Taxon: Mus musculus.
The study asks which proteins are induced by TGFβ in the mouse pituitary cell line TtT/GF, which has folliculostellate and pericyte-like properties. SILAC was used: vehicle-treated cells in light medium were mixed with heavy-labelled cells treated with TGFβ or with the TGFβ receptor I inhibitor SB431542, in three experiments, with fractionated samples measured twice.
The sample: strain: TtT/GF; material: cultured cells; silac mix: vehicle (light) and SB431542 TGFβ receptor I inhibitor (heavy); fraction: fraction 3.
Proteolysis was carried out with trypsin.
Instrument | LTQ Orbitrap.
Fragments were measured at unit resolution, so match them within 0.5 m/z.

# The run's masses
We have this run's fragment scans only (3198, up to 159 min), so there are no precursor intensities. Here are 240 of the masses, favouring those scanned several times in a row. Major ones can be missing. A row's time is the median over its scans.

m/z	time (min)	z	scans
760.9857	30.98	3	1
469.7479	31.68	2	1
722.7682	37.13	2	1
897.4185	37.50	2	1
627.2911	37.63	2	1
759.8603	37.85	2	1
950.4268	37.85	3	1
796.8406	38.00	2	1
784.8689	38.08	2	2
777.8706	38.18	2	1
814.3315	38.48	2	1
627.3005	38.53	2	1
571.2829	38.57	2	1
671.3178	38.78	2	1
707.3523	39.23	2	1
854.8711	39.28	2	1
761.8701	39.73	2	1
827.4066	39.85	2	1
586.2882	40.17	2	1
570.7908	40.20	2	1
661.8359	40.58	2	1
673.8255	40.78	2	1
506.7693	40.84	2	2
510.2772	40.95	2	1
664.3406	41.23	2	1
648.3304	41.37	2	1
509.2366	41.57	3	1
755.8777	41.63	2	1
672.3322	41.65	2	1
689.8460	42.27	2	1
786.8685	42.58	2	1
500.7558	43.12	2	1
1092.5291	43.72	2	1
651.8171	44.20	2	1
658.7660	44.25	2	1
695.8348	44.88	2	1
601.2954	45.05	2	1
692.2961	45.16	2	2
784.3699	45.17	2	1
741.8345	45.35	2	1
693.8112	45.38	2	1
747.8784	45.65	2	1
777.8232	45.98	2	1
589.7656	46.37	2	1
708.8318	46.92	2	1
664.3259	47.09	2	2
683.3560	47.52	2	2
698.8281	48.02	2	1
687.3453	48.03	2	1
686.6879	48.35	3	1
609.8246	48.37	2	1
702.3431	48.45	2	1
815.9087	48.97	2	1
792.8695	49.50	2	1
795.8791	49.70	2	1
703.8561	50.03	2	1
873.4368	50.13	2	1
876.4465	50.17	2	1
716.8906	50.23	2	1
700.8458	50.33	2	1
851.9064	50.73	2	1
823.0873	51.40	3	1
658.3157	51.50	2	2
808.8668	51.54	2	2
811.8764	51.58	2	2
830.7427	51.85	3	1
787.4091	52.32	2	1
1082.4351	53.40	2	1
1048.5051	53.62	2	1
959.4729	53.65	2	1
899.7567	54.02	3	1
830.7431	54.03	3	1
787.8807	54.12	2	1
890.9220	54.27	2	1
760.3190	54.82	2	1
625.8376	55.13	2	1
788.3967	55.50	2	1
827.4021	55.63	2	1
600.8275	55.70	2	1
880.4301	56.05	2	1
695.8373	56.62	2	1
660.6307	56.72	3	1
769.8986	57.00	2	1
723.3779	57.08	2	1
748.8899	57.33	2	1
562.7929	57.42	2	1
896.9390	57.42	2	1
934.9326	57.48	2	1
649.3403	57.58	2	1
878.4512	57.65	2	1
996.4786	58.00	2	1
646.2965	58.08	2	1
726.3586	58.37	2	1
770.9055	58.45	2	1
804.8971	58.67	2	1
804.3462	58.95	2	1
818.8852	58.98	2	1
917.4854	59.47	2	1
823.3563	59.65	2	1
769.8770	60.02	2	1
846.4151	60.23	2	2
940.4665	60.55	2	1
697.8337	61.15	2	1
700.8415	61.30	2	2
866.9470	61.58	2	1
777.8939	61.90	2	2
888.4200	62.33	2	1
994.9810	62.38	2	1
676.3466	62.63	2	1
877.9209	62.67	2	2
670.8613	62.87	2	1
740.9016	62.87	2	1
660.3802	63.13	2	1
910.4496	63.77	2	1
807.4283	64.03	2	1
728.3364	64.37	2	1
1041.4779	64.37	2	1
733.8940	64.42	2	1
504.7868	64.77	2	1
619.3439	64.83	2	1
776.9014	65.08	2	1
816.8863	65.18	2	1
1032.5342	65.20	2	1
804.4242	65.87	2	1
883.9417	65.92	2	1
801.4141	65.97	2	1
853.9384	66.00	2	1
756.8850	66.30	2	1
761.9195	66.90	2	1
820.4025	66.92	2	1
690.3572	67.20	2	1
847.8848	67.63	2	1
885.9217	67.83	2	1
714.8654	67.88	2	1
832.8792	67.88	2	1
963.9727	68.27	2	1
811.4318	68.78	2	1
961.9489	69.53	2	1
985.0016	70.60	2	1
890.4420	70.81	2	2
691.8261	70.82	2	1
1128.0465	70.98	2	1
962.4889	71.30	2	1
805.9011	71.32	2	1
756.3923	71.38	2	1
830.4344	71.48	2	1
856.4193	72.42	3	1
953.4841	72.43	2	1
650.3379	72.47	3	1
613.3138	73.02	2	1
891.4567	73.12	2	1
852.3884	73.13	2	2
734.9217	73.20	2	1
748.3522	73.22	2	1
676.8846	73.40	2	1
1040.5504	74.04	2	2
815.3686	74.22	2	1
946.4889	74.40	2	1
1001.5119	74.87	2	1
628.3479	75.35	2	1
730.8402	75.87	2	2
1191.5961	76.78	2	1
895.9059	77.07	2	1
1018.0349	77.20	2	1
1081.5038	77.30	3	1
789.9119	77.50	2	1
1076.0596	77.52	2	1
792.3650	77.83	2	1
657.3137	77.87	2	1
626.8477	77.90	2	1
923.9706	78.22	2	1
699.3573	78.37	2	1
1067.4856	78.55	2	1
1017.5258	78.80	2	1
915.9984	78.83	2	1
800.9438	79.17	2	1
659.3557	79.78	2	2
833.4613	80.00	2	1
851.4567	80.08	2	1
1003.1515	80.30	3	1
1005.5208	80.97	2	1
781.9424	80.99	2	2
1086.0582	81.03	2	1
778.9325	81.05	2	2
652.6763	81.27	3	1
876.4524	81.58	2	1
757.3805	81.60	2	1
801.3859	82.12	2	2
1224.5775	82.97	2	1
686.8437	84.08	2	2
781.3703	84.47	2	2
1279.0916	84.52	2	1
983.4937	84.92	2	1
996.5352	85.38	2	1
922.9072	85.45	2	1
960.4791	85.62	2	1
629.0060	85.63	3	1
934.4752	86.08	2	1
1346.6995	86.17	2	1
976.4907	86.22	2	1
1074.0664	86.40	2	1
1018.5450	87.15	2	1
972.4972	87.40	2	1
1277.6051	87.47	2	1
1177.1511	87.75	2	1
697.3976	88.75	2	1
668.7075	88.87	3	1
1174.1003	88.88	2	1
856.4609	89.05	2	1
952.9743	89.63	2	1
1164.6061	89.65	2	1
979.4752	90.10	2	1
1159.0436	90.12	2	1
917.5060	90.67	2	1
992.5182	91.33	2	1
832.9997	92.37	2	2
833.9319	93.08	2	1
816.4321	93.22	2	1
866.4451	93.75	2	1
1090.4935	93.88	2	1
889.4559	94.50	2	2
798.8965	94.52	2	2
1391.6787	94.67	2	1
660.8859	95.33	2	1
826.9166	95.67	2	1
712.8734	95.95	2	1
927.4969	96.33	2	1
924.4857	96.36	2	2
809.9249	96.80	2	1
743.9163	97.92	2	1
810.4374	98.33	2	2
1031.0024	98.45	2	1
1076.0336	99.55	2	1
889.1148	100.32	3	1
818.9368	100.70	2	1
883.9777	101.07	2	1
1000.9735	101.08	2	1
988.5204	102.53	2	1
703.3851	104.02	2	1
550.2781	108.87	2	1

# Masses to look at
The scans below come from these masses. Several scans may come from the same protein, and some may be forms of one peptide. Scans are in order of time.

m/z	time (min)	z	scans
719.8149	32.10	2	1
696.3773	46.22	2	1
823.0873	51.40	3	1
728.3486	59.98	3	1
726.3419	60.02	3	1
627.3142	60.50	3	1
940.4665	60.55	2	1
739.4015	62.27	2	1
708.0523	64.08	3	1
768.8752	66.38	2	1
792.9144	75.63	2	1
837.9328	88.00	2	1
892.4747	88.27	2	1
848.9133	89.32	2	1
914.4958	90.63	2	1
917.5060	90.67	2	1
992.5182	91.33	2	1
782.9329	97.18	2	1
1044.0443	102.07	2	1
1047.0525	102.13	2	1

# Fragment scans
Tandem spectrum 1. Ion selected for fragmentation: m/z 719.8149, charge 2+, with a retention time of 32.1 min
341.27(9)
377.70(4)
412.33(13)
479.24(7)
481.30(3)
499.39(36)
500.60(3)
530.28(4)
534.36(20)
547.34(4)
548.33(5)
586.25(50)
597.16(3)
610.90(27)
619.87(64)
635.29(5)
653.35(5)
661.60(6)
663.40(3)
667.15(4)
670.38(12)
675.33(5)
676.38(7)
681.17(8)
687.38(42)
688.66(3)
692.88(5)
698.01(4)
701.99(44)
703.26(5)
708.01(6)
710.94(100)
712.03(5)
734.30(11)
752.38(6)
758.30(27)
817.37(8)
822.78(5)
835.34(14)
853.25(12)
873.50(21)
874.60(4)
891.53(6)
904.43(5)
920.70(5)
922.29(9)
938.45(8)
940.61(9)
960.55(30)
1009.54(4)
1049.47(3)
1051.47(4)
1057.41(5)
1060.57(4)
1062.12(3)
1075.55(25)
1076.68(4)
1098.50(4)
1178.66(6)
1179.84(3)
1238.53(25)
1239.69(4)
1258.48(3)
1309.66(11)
Peak identities: 341.27 is y2+; 412.33 is y3+; 499.39 is y4+; 586.25 is y5+; 687.38 is y6+; 758.30 is y7+; 873.50 is y8+; 960.55 is y9+; 1075.55 is y10+; 1238.53 is y11+; 619.87 is y11++; 479.24 is b4+; 681.17 is b6+; 752.38 is b7+; 853.25 is b8+; 940.61 is b9+; 1098.50 is b11+; 1258.48 is b12+; 1057.41 is y10-H2O+; 610.90 is y11-H2O++; 548.33 is b5-H2O+; 663.40 is b6-H2O+; 734.30 is b7-H2O+; 835.34 is b8-H2O+; 922.29 is b9-H2O+; 1009.54 is b10-H2O+; 653.35 is a6+; 670.38 is y12++ or y6-NH3+; 710.94 is p-H2O++; 874.60 is y8+ 13C; 1076.68 is y10+ 13C; 1239.69 is y11+ 13C
Interpretation: VTYDSDATSSAC(cam)R(+6) - 0.99
Protein: Leptin receptor gene-related protein (Leprot, O89013)

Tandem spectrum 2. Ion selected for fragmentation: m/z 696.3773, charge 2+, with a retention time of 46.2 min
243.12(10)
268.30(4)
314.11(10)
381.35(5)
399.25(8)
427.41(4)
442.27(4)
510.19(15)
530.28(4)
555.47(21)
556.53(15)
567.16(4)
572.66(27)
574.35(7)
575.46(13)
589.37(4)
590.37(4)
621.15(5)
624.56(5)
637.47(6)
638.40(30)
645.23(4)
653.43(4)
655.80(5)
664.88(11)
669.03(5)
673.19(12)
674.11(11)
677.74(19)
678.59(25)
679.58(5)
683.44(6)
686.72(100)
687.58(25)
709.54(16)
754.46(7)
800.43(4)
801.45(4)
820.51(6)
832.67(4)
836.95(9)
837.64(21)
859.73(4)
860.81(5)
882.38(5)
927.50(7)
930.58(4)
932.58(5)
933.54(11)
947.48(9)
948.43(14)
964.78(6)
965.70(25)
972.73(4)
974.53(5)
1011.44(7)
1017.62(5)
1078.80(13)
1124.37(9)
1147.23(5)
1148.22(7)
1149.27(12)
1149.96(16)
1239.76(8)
Peak identities: 268.30 is y2+; 381.35 is y3+; 510.19 is y4+; 638.40 is y5+; 709.54 is y6+; 837.64 is y7+; 965.70 is y8+; 1078.80 is y9+; 575.46 is y10++; 243.12 is b2+; 314.11 is b3+; 427.41 is b4+; 555.47 is b5+; 683.44 is b6+; 754.46 is b7+; 882.38 is b8+; 1011.44 is b9+; 1239.76 is b11+; 820.51 is y7-NH3+; 947.48 is y8-H2O+; 948.43 is y8-NH3+; 399.25 is a4+
Interpretation: LEALQQAQEIDK(+6) - 0.99
Protein: Ribosome quality control complex subunit NEMF (Nemf, Q8CCP0)

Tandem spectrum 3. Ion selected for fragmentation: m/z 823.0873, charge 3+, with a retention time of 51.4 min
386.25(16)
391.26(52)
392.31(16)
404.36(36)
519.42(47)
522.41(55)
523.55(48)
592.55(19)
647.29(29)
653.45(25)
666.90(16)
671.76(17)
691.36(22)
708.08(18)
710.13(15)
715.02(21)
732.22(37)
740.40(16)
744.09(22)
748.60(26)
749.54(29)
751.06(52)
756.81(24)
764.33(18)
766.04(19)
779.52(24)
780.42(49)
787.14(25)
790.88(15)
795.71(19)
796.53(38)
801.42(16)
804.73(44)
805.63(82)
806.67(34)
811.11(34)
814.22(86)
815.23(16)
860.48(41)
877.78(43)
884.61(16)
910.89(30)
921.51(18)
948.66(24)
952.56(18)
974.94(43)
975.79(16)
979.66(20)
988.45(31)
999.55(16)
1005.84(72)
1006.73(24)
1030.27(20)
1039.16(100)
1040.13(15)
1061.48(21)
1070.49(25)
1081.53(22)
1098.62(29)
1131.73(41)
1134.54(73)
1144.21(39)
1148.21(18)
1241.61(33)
Peak identities: 391.26 is y3+; 519.42 is y4+; 647.29 is y5+; 748.60 is y6+; 877.78 is y7+; 691.36 is y11++; 884.61 is y14++; 948.66 is y15++; 1070.49 is y17++; 1098.62 is y18++; 732.22 is b13++; 860.48 is b15++; 910.89 is b16++; 974.94 is b17++; 1039.16 is b18++; 1144.21 is b20++; 787.14 is b14-H2O++; 1030.27 is b18-H2O++; 801.42 is a8+; 1005.84 is y8+ or y16++; 1134.54 is y9+ or y19++; 392.31 is y3+ 13C
Interpretation: SLAGQDQEEQK(+6)LEQETQQPLR(+6) - 0.99
Protein: Nestin (Nes, Q6P5H2)

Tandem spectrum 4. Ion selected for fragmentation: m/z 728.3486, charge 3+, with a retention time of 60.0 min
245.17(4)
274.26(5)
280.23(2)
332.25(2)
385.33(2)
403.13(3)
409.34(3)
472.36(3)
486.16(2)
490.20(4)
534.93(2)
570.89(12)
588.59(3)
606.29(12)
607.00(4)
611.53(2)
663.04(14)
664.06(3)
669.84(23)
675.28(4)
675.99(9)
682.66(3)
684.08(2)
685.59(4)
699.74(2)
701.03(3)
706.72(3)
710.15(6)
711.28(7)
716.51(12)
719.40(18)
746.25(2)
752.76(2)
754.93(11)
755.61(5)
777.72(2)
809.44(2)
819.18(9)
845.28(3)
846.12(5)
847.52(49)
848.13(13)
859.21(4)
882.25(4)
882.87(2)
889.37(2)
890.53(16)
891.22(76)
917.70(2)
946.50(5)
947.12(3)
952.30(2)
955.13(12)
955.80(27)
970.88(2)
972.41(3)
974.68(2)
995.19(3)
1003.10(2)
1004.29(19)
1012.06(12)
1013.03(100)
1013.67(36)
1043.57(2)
Peak identities: 280.23 is y2+; 409.34 is y3+; 845.28 is y7+; 570.89 is y10++; 606.29 is y11++; 663.04 is y12++; 719.40 is y13++; 754.93 is y14++; 819.18 is y15++; 847.52 is y16++; 891.22 is y17++; 955.80 is y18++; 1013.03 is y19++; 675.99 is y19+++; 403.13 is b4+; 490.20 is b5+; 675.28 is b7+; 746.25 is b8+; 972.41 is b10+; 1043.57 is b11+; 669.84 is b14++; 1004.29 is y19-H2O++ or y19-NH3++
Interpretation: SADESGQALLAASHYASDEVR(+6) - 0.99
Protein: Spectrin alpha chain, non-erythrocytic 1 (Sptan1, P16546)

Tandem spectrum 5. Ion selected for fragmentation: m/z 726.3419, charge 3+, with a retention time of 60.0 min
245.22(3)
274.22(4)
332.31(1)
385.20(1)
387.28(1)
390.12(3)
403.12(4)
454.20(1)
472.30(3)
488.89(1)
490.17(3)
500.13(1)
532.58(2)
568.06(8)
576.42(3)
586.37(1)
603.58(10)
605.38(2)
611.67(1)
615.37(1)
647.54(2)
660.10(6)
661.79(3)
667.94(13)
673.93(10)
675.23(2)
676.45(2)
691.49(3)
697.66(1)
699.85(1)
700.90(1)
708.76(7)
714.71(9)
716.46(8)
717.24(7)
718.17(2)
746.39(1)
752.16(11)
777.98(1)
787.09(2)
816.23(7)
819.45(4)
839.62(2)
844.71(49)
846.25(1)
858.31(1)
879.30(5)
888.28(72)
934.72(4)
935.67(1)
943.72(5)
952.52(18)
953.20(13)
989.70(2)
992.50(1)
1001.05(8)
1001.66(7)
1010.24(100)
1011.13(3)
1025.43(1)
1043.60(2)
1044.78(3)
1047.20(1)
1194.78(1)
Relative to scan 4, the neutral mass is about 6.02 Da lighter. Shared peaks include scan 4's b5+ and b7+. Shifted by that mass, divided by the ion's charge: that scan's y10++ to 568.06, y11++ to 603.58, y12++ to 660.10, y13++ to 716.46, y14++ to 752.16.
Peak identities: 605.38 is y5+; 676.45 is y6+; 568.06 is y10++; 603.58 is y11++; 660.10 is y12++; 716.46 is y13++; 752.16 is y14++; 816.23 is y15++; 844.71 is y16++; 1010.24 is y19++; 673.93 is y19+++; 490.17 is b5+; 675.23 is b7+; 1001.05 is y19-H2O++; 667.94 is y19-H2O+++; 888.28 is y17++ or b18++; 952.52 is b19++ or y18++
Interpretation: SADESGQALLAASHYASDEVR - 0.99
Protein: Spectrin alpha chain, non-erythrocytic 1 (Sptan1, P16546)

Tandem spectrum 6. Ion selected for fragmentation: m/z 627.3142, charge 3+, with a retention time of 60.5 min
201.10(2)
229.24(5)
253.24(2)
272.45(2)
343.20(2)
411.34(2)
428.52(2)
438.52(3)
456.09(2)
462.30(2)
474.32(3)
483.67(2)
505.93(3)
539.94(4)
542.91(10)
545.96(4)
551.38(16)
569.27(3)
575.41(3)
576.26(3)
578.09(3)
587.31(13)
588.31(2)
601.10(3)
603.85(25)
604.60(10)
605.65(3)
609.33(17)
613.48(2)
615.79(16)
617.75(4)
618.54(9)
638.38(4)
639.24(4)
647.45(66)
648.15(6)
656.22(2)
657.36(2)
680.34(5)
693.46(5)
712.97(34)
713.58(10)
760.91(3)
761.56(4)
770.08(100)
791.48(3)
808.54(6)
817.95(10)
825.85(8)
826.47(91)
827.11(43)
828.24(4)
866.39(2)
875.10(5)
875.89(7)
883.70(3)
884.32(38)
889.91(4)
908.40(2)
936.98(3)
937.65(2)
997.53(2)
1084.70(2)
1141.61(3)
Peak identities: 428.52 is y3+; 575.41 is y9++; 603.85 is y10++; 647.45 is y11++; 712.97 is y12++; 770.08 is y13++; 826.47 is y14++; 551.38 is y14+++; 884.32 is y15++; 229.24 is b2+; 587.31 is b5+; 411.34 is y3-NH3+; 569.27 is b5-H2O+; 588.31 is b5+ 13C
Interpretation: IDINMSGFNETDDLK(+6)R(+6) - 0.99
Protein: Plastin-3 (Pls3, Q99K51)

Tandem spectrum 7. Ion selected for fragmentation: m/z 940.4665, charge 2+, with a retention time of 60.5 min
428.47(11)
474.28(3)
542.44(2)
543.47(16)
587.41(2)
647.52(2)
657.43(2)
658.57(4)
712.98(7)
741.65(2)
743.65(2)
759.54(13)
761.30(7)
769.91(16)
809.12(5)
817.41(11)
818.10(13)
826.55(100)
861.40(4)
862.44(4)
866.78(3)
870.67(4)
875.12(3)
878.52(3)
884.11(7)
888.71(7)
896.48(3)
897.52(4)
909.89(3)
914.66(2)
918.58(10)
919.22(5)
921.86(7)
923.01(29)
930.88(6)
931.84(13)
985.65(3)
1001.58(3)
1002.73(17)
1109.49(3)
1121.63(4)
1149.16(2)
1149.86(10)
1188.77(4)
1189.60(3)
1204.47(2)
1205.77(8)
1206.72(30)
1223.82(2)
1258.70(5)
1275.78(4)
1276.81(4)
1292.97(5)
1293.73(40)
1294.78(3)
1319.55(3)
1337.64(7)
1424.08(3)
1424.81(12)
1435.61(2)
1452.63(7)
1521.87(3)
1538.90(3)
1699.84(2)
Same neutral mass as scan 6, in a different charge state and at about the same time. Shared peaks include scan 6's b5+, y3+, y11++, y12++, y13++, y14++ and y15++.
Peak identities: 428.47 is y3+; 543.47 is y4+; 658.57 is y5+; 759.54 is y6+; 888.71 is y7+; 1002.73 is y8+; 1149.86 is y9+; 1206.72 is y10+; 1293.73 is y11+; 647.52 is y11++; 1424.81 is y12+; 712.98 is y12++; 1538.90 is y13+; 769.91 is y13++; 826.55 is y14++; 884.11 is y15++; 587.41 is b5+; 878.52 is b8+; 1121.63 is b10+; 1337.64 is b12+; 1452.63 is b13+; 1699.84 is b15+; 870.67 is y7-H2O+; 985.65 is y8-NH3+; 1188.77 is y10-H2O+; 1275.78 is y11-H2O+; 1276.81 is y11-NH3+; 1521.87 is y13-NH3+; 817.41 is y14-H2O++; 657.43 is b6-NH3+; 861.40 is b8-NH3+; 1435.61 is b13-NH3+; 931.84 is p-H2O++; 1294.78 is y11+ 13C
Interpretation: IDINMSGFNETDDLK(+6)R(+6) - 0.99
Protein: Plastin-3 (Pls3, Q99K51)

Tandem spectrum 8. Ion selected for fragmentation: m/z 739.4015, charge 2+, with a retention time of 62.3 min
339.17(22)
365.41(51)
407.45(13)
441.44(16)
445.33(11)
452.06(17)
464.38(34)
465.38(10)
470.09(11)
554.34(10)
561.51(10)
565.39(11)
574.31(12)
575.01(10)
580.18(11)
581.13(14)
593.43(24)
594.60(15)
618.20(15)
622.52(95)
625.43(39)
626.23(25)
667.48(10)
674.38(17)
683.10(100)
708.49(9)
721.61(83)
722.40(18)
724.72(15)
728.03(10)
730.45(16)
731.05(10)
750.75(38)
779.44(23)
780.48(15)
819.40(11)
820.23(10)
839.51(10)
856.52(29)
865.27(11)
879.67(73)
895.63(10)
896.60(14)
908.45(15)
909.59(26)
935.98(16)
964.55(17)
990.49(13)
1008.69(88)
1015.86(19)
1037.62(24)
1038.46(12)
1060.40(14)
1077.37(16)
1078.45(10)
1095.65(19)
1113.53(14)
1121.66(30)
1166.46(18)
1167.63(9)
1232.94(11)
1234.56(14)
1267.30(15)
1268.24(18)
Peak identities: 365.41 is y3+; 565.39 is y5+; 622.52 is y6+; 750.75 is y7+; 879.67 is y8+; 1008.69 is y9+; 1121.66 is y10+; 561.51 is y10++; 618.20 is y11++; 856.52 is b7+; 839.51 is b7-NH3+; 895.63 is b8-H2O+; 896.60 is b8-NH3+; 1095.65 is b10-H2O+; 730.45 is p-H2O++
Interpretation: ENLLEEQGSIALR(+6) - 0.99
Protein: Spectrin alpha chain, non-erythrocytic 1 (Sptan1, P16546)

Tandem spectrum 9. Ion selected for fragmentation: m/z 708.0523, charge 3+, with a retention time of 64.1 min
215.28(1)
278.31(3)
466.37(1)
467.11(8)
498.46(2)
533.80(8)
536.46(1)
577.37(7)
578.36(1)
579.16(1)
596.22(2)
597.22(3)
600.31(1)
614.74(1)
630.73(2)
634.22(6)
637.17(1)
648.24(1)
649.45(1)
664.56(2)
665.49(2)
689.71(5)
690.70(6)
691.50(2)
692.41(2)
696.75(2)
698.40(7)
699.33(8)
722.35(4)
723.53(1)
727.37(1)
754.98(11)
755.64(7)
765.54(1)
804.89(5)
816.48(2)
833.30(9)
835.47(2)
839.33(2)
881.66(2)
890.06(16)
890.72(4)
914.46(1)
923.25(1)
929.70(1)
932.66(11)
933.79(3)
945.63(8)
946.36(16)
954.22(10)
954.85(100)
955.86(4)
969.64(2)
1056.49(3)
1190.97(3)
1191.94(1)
Peak identities: 278.31 is y2+; 665.49 is y5+; 722.35 is y6+; 932.66 is y8+; 467.11 is y8++; 533.80 is y9++; 577.37 is y10++; 634.22 is y11++; 698.40 is y12++; 754.98 is y13++; 804.89 is y14++; 833.30 is y15++; 890.06 is y16++; 954.85 is y17++; 1056.49 is b10+; 1190.97 is b11+; 689.71 is y12-H2O++; 945.63 is y17-H2O++; 723.53 is y6+ 13C; 933.79 is y8+ 13C; 1191.94 is b11+ 13C
Interpretation: TLENGVLELSK(+6)PLGEEEPR(+6) - 0.99
Protein: Nestin (Nes, Q6P5H2)

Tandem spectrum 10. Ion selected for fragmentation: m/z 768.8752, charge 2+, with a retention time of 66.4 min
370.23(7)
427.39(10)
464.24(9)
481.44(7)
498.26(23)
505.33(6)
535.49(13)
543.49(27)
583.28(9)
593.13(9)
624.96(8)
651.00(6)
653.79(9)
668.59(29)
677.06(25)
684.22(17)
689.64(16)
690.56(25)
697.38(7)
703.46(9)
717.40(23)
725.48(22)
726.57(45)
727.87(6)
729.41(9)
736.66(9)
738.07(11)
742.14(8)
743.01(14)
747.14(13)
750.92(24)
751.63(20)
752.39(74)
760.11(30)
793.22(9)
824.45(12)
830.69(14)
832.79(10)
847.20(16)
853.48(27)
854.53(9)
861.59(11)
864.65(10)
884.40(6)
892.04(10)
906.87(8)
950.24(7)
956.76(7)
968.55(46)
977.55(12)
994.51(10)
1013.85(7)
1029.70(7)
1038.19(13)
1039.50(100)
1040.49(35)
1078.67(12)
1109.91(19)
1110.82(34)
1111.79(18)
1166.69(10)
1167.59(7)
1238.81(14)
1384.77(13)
Peak identities: 543.49 is y5+; 690.56 is y6+; 853.48 is y7+; 968.55 is y8+; 1039.50 is y9+; 1110.82 is y10+; 1238.81 is y11+; 677.06 is y12++; 427.39 is b4+; 498.26 is b5+; 684.22 is b7+; 994.51 is b9+; 1166.69 is b11+; 1384.77 is b13+; 481.44 is b5-NH3+; 977.55 is b9-NH3+; 760.11 is p-H2O++; 854.53 is y7+ 13C; 1040.49 is y9+ 13C; 1111.79 is y10+ 13C; 1167.59 is b11+ 13C
Interpretation: LANQAADYFGDAFK(+6) - 0.99
Protein: Programmed cell death 6-interacting protein (Pdcd6ip, Q9WU78)

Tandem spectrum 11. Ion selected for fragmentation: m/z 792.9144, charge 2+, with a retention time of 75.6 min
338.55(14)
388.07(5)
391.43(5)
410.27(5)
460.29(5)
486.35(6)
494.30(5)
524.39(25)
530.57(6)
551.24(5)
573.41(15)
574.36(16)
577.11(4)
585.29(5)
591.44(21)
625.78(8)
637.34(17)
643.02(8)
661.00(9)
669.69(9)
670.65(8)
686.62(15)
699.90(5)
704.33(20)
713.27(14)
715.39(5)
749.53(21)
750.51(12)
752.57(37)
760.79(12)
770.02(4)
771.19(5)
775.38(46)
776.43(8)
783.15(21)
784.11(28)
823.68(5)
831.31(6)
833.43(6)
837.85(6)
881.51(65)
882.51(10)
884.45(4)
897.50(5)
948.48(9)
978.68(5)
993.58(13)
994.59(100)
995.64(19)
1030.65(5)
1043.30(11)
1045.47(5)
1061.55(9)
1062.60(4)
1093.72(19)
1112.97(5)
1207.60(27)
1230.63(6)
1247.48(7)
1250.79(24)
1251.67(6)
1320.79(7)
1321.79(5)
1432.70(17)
Peak identities: 524.39 is y5+; 637.34 is y6+; 752.57 is y7+; 881.51 is y8+; 994.59 is y9+; 1093.72 is y10+; 1207.60 is y11+; 1320.79 is y12+; 661.00 is y12++; 591.44 is b5+; 704.33 is b6+; 833.43 is b7+; 948.48 is b8+; 1061.55 is b9+; 1432.70 is b13+; 573.41 is b5-H2O+; 574.36 is b5-NH3+; 686.62 is b6-H2O+; 1230.63 is b11-NH3+; 784.11 is p-H2O++; 882.51 is y8+ 13C; 995.64 is y9+ 13C; 1062.60 is b9+ 13C; 1321.79 is y12+ 13C
Interpretation: YTLNVLEDLGEGQK(+6) - 0.99
Protein: Plastin-3 (Pls3, Q99K51)

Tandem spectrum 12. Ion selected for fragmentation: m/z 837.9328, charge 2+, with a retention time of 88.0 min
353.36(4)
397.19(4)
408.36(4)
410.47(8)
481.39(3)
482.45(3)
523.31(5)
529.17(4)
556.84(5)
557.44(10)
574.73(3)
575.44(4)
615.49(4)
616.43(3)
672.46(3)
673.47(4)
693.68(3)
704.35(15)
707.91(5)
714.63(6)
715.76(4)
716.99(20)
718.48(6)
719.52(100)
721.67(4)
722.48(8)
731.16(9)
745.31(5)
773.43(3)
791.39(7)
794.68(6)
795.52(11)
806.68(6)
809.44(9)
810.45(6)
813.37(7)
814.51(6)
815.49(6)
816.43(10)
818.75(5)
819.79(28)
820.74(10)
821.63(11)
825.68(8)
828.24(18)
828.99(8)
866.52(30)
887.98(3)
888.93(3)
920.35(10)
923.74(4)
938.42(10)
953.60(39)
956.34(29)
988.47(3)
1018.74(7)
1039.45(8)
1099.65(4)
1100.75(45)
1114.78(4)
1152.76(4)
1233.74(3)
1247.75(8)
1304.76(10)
Peak identities: 408.36 is y3+; 523.31 is y4+; 719.52 is y6+; 866.52 is y7+; 953.60 is y8+; 1100.75 is y9+; 1247.75 is y10+; 1304.76 is y11+; 716.99 is y12++; 575.44 is b5+; 722.48 is b6+; 809.44 is b7+; 1152.76 is b10+; 353.36 is b3-H2O+; 557.44 is b5-H2O+; 704.35 is b6-H2O+; 791.39 is b7-H2O+; 938.42 is b8-H2O+
Interpretation: EIQGFFSFPVDNLR(+6) - 0.99
Protein: Phosphoribosyl pyrophosphate synthase-associated protein 1 (Prpsap1, Q9D0M1)

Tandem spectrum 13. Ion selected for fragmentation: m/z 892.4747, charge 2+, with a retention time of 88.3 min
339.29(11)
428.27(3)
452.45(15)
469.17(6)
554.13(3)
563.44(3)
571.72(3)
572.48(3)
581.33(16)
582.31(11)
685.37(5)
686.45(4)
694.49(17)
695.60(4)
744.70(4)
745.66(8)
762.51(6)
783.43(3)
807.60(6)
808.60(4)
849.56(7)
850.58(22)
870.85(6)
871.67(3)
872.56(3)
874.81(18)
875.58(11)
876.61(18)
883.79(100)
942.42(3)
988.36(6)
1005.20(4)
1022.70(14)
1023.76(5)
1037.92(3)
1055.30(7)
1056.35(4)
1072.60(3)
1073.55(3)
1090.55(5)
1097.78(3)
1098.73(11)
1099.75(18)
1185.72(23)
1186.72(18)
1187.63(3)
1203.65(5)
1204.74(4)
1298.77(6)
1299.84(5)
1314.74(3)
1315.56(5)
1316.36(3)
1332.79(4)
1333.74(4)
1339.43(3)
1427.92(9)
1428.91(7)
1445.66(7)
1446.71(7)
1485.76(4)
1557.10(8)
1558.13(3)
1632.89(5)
Peak identities: 452.45 is y4+; 694.49 is y6+; 807.60 is y7+; 1022.70 is y9+; 1185.72 is y10+; 1298.77 is y11+; 1427.92 is y12+; 1557.10 is y13+; 762.51 is b6+; 1090.55 is b9+; 1203.65 is b10+; 1332.79 is b11+; 1445.66 is b12+; 563.44 is y5-H2O+; 876.61 is y8-H2O+; 469.17 is b4-NH3+; 872.56 is b7-H2O+; 1072.60 is b9-H2O+; 1073.55 is b9-NH3+; 1314.74 is b11-H2O+; 1485.76 is b13-NH3+; 339.29 is y3+ or b3-H2O+; 581.33 is y5+ or b5-H2O+; 883.79 is p-H2O++; 695.60 is y6+ 13C; 1023.76 is y9+ 13C; 1204.74 is b10+ 13C; 1299.84 is y11+ 13C; 1333.74 is b11+ 13C; 1446.71 is b12+ 13C; 1558.13 is y13+ 13C
Interpretation: QVEELYQSLLELGEK(+6) - 0.99
Protein: Spectrin alpha chain, non-erythrocytic 1 (Sptan1, P16546)

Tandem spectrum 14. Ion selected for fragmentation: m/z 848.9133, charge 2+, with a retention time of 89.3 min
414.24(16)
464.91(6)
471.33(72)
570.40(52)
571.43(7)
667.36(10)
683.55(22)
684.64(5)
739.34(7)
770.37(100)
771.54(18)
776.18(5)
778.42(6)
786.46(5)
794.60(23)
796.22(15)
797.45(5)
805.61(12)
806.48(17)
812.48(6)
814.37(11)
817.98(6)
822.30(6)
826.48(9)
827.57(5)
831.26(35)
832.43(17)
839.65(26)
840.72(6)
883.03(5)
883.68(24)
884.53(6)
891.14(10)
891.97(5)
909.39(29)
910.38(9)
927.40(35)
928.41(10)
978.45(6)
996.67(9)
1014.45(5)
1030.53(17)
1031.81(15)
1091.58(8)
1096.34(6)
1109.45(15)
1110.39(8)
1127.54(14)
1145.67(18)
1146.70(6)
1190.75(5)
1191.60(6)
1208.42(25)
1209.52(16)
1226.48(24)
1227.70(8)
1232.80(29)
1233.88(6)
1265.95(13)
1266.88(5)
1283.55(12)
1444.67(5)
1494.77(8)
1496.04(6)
Peak identities: 414.24 is y3+; 471.33 is y4+; 570.40 is y5+; 683.55 is y6+; 770.37 is y7+; 883.68 is y8+; 1030.53 is y9+; 1145.67 is y10+; 1232.80 is y11+; 1494.77 is y13+; 667.36 is b6+; 814.37 is b7+; 927.40 is b8+; 1014.45 is b9+; 1127.54 is b10+; 1226.48 is b11+; 1283.55 is b12+; 796.22 is b7-H2O+; 909.39 is b8-H2O+; 1109.45 is b10-H2O+; 786.46 is a7+; 571.43 is y5+ 13C; 684.64 is y6+ 13C; 771.54 is y7+ 13C; 884.53 is y8+ 13C; 910.38 is b8-H2O+ 13C; 928.41 is b8+ 13C; 1110.39 is b10-H2O+ 13C; 1146.70 is y10+ 13C; 1233.88 is y11+ 13C
Interpretation: TTDFSDFLSIVGC(cam)TK(+6) - 0.99
Protein: Cysteine and histidine-rich domain-containing protein 1 (Chordc1, Q9D1P4)

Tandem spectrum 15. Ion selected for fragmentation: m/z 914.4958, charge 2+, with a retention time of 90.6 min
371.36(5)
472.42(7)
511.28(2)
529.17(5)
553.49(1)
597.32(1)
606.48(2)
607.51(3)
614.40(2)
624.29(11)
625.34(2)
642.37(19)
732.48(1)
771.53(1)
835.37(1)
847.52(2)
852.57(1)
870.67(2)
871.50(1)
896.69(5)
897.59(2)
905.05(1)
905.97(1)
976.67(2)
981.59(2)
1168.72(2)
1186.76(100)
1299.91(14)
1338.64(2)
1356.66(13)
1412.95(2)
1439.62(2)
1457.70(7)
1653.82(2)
Peak identities: 371.36 is y3+; 472.42 is y4+; 732.48 is y6+; 847.52 is y7+; 976.67 is y8+; 1186.76 is y10+; 1299.91 is y11+; 529.17 is b5+; 642.37 is b6+; 852.57 is b8+; 981.59 is b9+; 1356.66 is b12+; 1457.70 is b13+; 511.28 is b5-H2O+; 624.29 is b6-H2O+
Interpretation: ASQELIPIEDFITPVR - 0.99
Protein: Large ribosomal subunit protein mL40 (Mrpl40, Q9Z2Q5)

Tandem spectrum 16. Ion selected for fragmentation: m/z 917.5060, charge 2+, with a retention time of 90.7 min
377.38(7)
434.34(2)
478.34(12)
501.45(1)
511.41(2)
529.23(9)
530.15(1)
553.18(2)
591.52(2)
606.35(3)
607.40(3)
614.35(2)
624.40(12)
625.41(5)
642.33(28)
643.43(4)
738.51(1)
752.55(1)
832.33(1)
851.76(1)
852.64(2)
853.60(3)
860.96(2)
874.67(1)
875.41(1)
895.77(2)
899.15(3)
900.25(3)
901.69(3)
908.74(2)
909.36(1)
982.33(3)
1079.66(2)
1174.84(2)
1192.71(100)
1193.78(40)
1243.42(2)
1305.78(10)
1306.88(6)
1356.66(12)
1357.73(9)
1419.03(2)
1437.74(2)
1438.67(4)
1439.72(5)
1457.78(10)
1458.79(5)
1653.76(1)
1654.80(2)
Relative to scan 15, the neutral mass is about 6.02 Da heavier. Recurring here: scan 15's b5+, b6+, b8+, b12+ and b13+. Shifted by that mass: scan 15's y3+ to 377.38, y4+ to 478.34, y6+ to 738.51, y7+ to 853.60, y10+ to 1192.71.
Peak identities: 377.38 is y3+; 478.34 is y4+; 591.52 is y5+; 738.51 is y6+; 853.60 is y7+; 1192.71 is y10+; 1305.78 is y11+; 529.23 is b5+; 642.33 is b6+; 852.64 is b8+; 1356.66 is b12+; 1457.78 is b13+; 511.41 is b5-H2O+; 624.40 is b6-H2O+; 1439.72 is b13-H2O+; 614.35 is a6+; 530.15 is b5+ 13C; 643.43 is b6+ 13C; 1193.78 is y10+ 13C; 1306.88 is y11+ 13C; 1357.73 is b12+ 13C; 1458.79 is b13+ 13C
Interpretation: ASQELIPIEDFITPVR(+6) - 0.99
Protein: Large ribosomal subunit protein mL40 (Mrpl40, Q9Z2Q5)

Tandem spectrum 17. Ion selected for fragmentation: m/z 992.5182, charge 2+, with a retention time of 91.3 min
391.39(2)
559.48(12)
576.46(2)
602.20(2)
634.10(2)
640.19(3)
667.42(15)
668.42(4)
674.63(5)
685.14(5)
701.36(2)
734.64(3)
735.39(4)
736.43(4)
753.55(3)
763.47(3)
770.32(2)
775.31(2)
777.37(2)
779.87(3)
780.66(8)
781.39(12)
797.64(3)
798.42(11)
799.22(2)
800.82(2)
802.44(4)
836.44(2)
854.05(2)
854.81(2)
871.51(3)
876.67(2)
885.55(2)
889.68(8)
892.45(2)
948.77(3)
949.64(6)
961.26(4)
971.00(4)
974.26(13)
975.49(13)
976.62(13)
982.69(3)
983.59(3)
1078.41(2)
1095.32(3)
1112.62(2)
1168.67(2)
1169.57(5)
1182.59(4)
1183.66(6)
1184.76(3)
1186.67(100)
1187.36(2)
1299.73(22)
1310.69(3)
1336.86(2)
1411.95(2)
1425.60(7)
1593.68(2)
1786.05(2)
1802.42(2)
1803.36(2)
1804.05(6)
Peak identities: 391.39 is y3+; 559.48 is y5+; 674.63 is y6+; 802.44 is y7+; 889.68 is y8+; 1186.67 is y11+; 1299.73 is y12+; 685.14 is b5+; 798.42 is b6+; 1182.59 is b10+; 1310.69 is b11+; 1425.60 is b12+; 1593.68 is b14+; 1804.05 is b16+; 871.51 is y8-H2O+; 1168.67 is y11-H2O+; 1169.57 is y11-NH3+; 667.42 is b5-H2O+; 781.39 is b6-NH3+; 1078.41 is b9-NH3+; 770.32 is a6+; 780.66 is b6-H2O+ or y14++
Interpretation: EFFNFLPLSSQDPAPIR(+6) - 0.99
Protein: Propionyl-CoA carboxylase beta chain, mitochondrial (Pccb, Q99MN9)

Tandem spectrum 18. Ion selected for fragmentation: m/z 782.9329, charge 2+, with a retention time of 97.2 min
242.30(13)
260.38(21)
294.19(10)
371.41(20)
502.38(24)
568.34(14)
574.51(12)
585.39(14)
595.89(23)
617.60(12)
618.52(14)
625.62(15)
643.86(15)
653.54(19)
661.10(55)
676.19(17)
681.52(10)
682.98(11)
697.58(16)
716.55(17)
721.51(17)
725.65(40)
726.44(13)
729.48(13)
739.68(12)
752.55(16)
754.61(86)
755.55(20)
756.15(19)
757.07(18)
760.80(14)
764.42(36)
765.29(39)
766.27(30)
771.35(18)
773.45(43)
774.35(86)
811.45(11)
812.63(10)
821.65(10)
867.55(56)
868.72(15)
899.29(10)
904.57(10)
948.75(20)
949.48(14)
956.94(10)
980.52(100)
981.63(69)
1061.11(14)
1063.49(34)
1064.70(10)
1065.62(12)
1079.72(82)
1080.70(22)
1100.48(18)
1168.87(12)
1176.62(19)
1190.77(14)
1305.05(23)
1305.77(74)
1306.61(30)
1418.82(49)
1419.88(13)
Peak identities: 260.38 is y2+; 502.38 is y4+; 617.60 is y5+; 754.61 is y6+; 867.55 is y7+; 980.52 is y8+; 1079.72 is y9+; 661.10 is y11++; 725.65 is y12++; 585.39 is b5+; 811.45 is b7+; 948.75 is b8+; 1063.49 is b9+; 1176.62 is b10+; 1305.77 is b11+; 653.54 is b11++; 1418.82 is b12+; 242.30 is y2-H2O+; 1190.77 is y10-NH3+; 568.34 is b5-NH3+; 681.52 is b6-NH3+; 774.35 is p-H2O++; 755.55 is y6+ 13C; 868.72 is y7+ 13C; 981.63 is y8+ 13C; 1080.70 is y9+ 13C; 1306.61 is b11+ 13C; 1419.88 is b12+ 13C
Interpretation: DELQVLLHDLELK - 0.99
Protein: SUN domain-containing protein 1 (Sun1, Q9D666)

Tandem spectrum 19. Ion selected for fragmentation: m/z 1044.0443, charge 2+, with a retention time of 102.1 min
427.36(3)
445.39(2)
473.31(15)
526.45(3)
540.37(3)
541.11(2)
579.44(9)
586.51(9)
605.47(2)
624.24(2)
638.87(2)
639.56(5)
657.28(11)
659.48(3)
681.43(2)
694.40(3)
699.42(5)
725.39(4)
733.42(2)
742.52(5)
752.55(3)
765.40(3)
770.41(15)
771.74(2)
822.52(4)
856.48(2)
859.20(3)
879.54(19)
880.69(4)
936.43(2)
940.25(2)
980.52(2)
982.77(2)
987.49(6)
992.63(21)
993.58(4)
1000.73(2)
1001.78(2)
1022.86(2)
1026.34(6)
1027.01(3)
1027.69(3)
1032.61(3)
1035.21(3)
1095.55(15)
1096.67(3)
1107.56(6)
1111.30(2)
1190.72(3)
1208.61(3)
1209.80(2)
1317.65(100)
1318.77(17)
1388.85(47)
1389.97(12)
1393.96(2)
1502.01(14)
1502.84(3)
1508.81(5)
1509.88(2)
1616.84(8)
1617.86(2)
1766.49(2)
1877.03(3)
Peak identities: 579.44 is y4+; 694.40 is y5+; 765.40 is y6+; 822.52 is y7+; 879.54 is y8+; 992.63 is y9+; 1107.56 is y10+; 1317.65 is y12+; 659.48 is y12++; 1388.85 is y13+; 1502.01 is y14+; 1616.84 is y15+; 1877.03 is y17+; 586.51 is b5+; 699.42 is b6+; 770.41 is b7+; 1095.55 is b10+; 1208.61 is b11+; 1393.96 is b14+; 1508.81 is b15+; 752.55 is b7-H2O+; 1190.72 is b11-H2O+; 1035.21 is p-H2O++; 880.69 is y8+ 13C; 993.58 is y9+ 13C; 1096.67 is b10+ 13C; 1209.80 is b11+ 13C; 1318.77 is y12+ 13C; 1389.97 is y13+ 13C; 1502.84 is y14+ 13C; 1509.88 is b15+ 13C; 1617.86 is y15+ 13C
Interpretation: LPFLDIAPLDIGGADQEFR - 0.99
Protein: Collagen alpha-2(I) chain (Col1a2, Q01149)

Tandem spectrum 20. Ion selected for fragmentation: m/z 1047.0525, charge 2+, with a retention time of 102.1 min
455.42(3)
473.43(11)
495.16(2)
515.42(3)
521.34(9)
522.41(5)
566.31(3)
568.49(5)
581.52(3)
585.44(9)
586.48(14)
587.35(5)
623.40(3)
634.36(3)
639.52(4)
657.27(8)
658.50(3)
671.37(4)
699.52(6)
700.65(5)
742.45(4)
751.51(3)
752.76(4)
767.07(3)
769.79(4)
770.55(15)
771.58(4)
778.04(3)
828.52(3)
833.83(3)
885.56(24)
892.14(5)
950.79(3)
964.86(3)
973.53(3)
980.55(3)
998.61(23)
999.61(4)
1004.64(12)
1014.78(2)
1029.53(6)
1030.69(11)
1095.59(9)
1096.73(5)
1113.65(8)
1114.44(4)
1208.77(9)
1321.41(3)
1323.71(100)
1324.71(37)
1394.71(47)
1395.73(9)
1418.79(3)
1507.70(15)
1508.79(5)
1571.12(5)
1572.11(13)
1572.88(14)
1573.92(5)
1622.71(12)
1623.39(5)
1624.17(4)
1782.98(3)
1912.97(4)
Relative to scan 19, this peptide measures about 6.02 Da heavier. Shared peaks include that scan's b5+, b6+, b7+ and b11+. Moved by the same mass: scan 19's y4+ to 585.44, y7+ to 828.52, y8+ to 885.56, y9+ to 998.61, y10+ to 1113.65.
Peak identities: 585.44 is y4+; 828.52 is y7+; 885.56 is y8+; 998.61 is y9+; 1113.65 is y10+; 1323.71 is y12+; 1394.71 is y13+; 1507.70 is y14+; 1622.71 is y15+; 586.48 is b5+; 699.52 is b6+; 770.55 is b7+; 1208.77 is b11+; 1912.97 is b18+; 742.45 is a7+; 1095.59 is y10-H2O+ or b10+; 587.35 is b5+ 13C; 999.61 is y9+ 13C; 1324.71 is y12+ 13C; 1395.73 is y13+ 13C
Interpretation: LPFLDIAPLDIGGADQEFR(+6) - 0.99
Protein: Collagen alpha-2(I) chain (Col1a2, Q01149)

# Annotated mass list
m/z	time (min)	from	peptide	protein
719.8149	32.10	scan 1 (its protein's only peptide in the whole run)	VTYDSDATSSAC(cam)R(+6)	Leprot (rests on one peptide)
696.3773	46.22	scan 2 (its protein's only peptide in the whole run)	LEALQQAQEIDK(+6)	Nemf (rests on one peptide)
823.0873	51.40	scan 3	SLAGQDQEEQK(+6)LEQETQQPLR(+6)	Nes
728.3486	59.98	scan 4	SADESGQALLAASHYASDEVR(+6)	Sptan1
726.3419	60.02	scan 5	SADESGQALLAASHYASDEVR	Sptan1
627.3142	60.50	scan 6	IDINMSGFNETDDLK(+6)R(+6)	Pls3
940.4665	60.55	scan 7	IDINMSGFNETDDLK(+6)R(+6)	Pls3
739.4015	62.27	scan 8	ENLLEEQGSIALR(+6)	Sptan1
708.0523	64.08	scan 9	TLENGVLELSK(+6)PLGEEEPR(+6)	Nes
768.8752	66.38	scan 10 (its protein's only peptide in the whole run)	LANQAADYFGDAFK(+6)	Pdcd6ip (rests on one peptide)
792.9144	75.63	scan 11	YTLNVLEDLGEGQK(+6)	Pls3
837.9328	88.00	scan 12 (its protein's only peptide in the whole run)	EIQGFFSFPVDNLR(+6)	Prpsap1 (rests on one peptide)
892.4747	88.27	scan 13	QVEELYQSLLELGEK(+6)	Sptan1
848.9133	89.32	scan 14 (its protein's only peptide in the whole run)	TTDFSDFLSIVGC(cam)TK(+6)	Chordc1 (rests on one peptide)
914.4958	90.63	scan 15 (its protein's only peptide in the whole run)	ASQELIPIEDFITPVR	Mrpl40 (rests on one peptide)
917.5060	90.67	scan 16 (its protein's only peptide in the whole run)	ASQELIPIEDFITPVR(+6)	Mrpl40 (rests on one peptide)
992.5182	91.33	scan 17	EFFNFLPLSSQDPAPIR(+6)	Pccb
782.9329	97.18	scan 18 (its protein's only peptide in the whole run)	DELQVLLHDLELK	Sun1 (rests on one peptide)
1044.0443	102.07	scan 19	LPFLDIAPLDIGGADQEFR	Col1a2
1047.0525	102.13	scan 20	LPFLDIAPLDIGGADQEFR(+6)	Col1a2

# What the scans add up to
- Scans 3 and 9: 2 peptides of Nestin (Nes, Q6P5H2). These scans cover residues 597-615 and 1032-1052 of its 1864 residues.
- Scans 4, 5, 8 and 13: 3 peptides of Spectrin alpha chain, non-erythrocytic 1 (Sptan1, P16546). These scans cover residues 419-439, 1033-1045 and 1068-1082 of its 2472 residues.
- Scans 6, 7 and 11: 2 peptides of Plastin-3 (Pls3, Q99K51). These scans cover residues 321-336 and 505-518 of its 630 residues.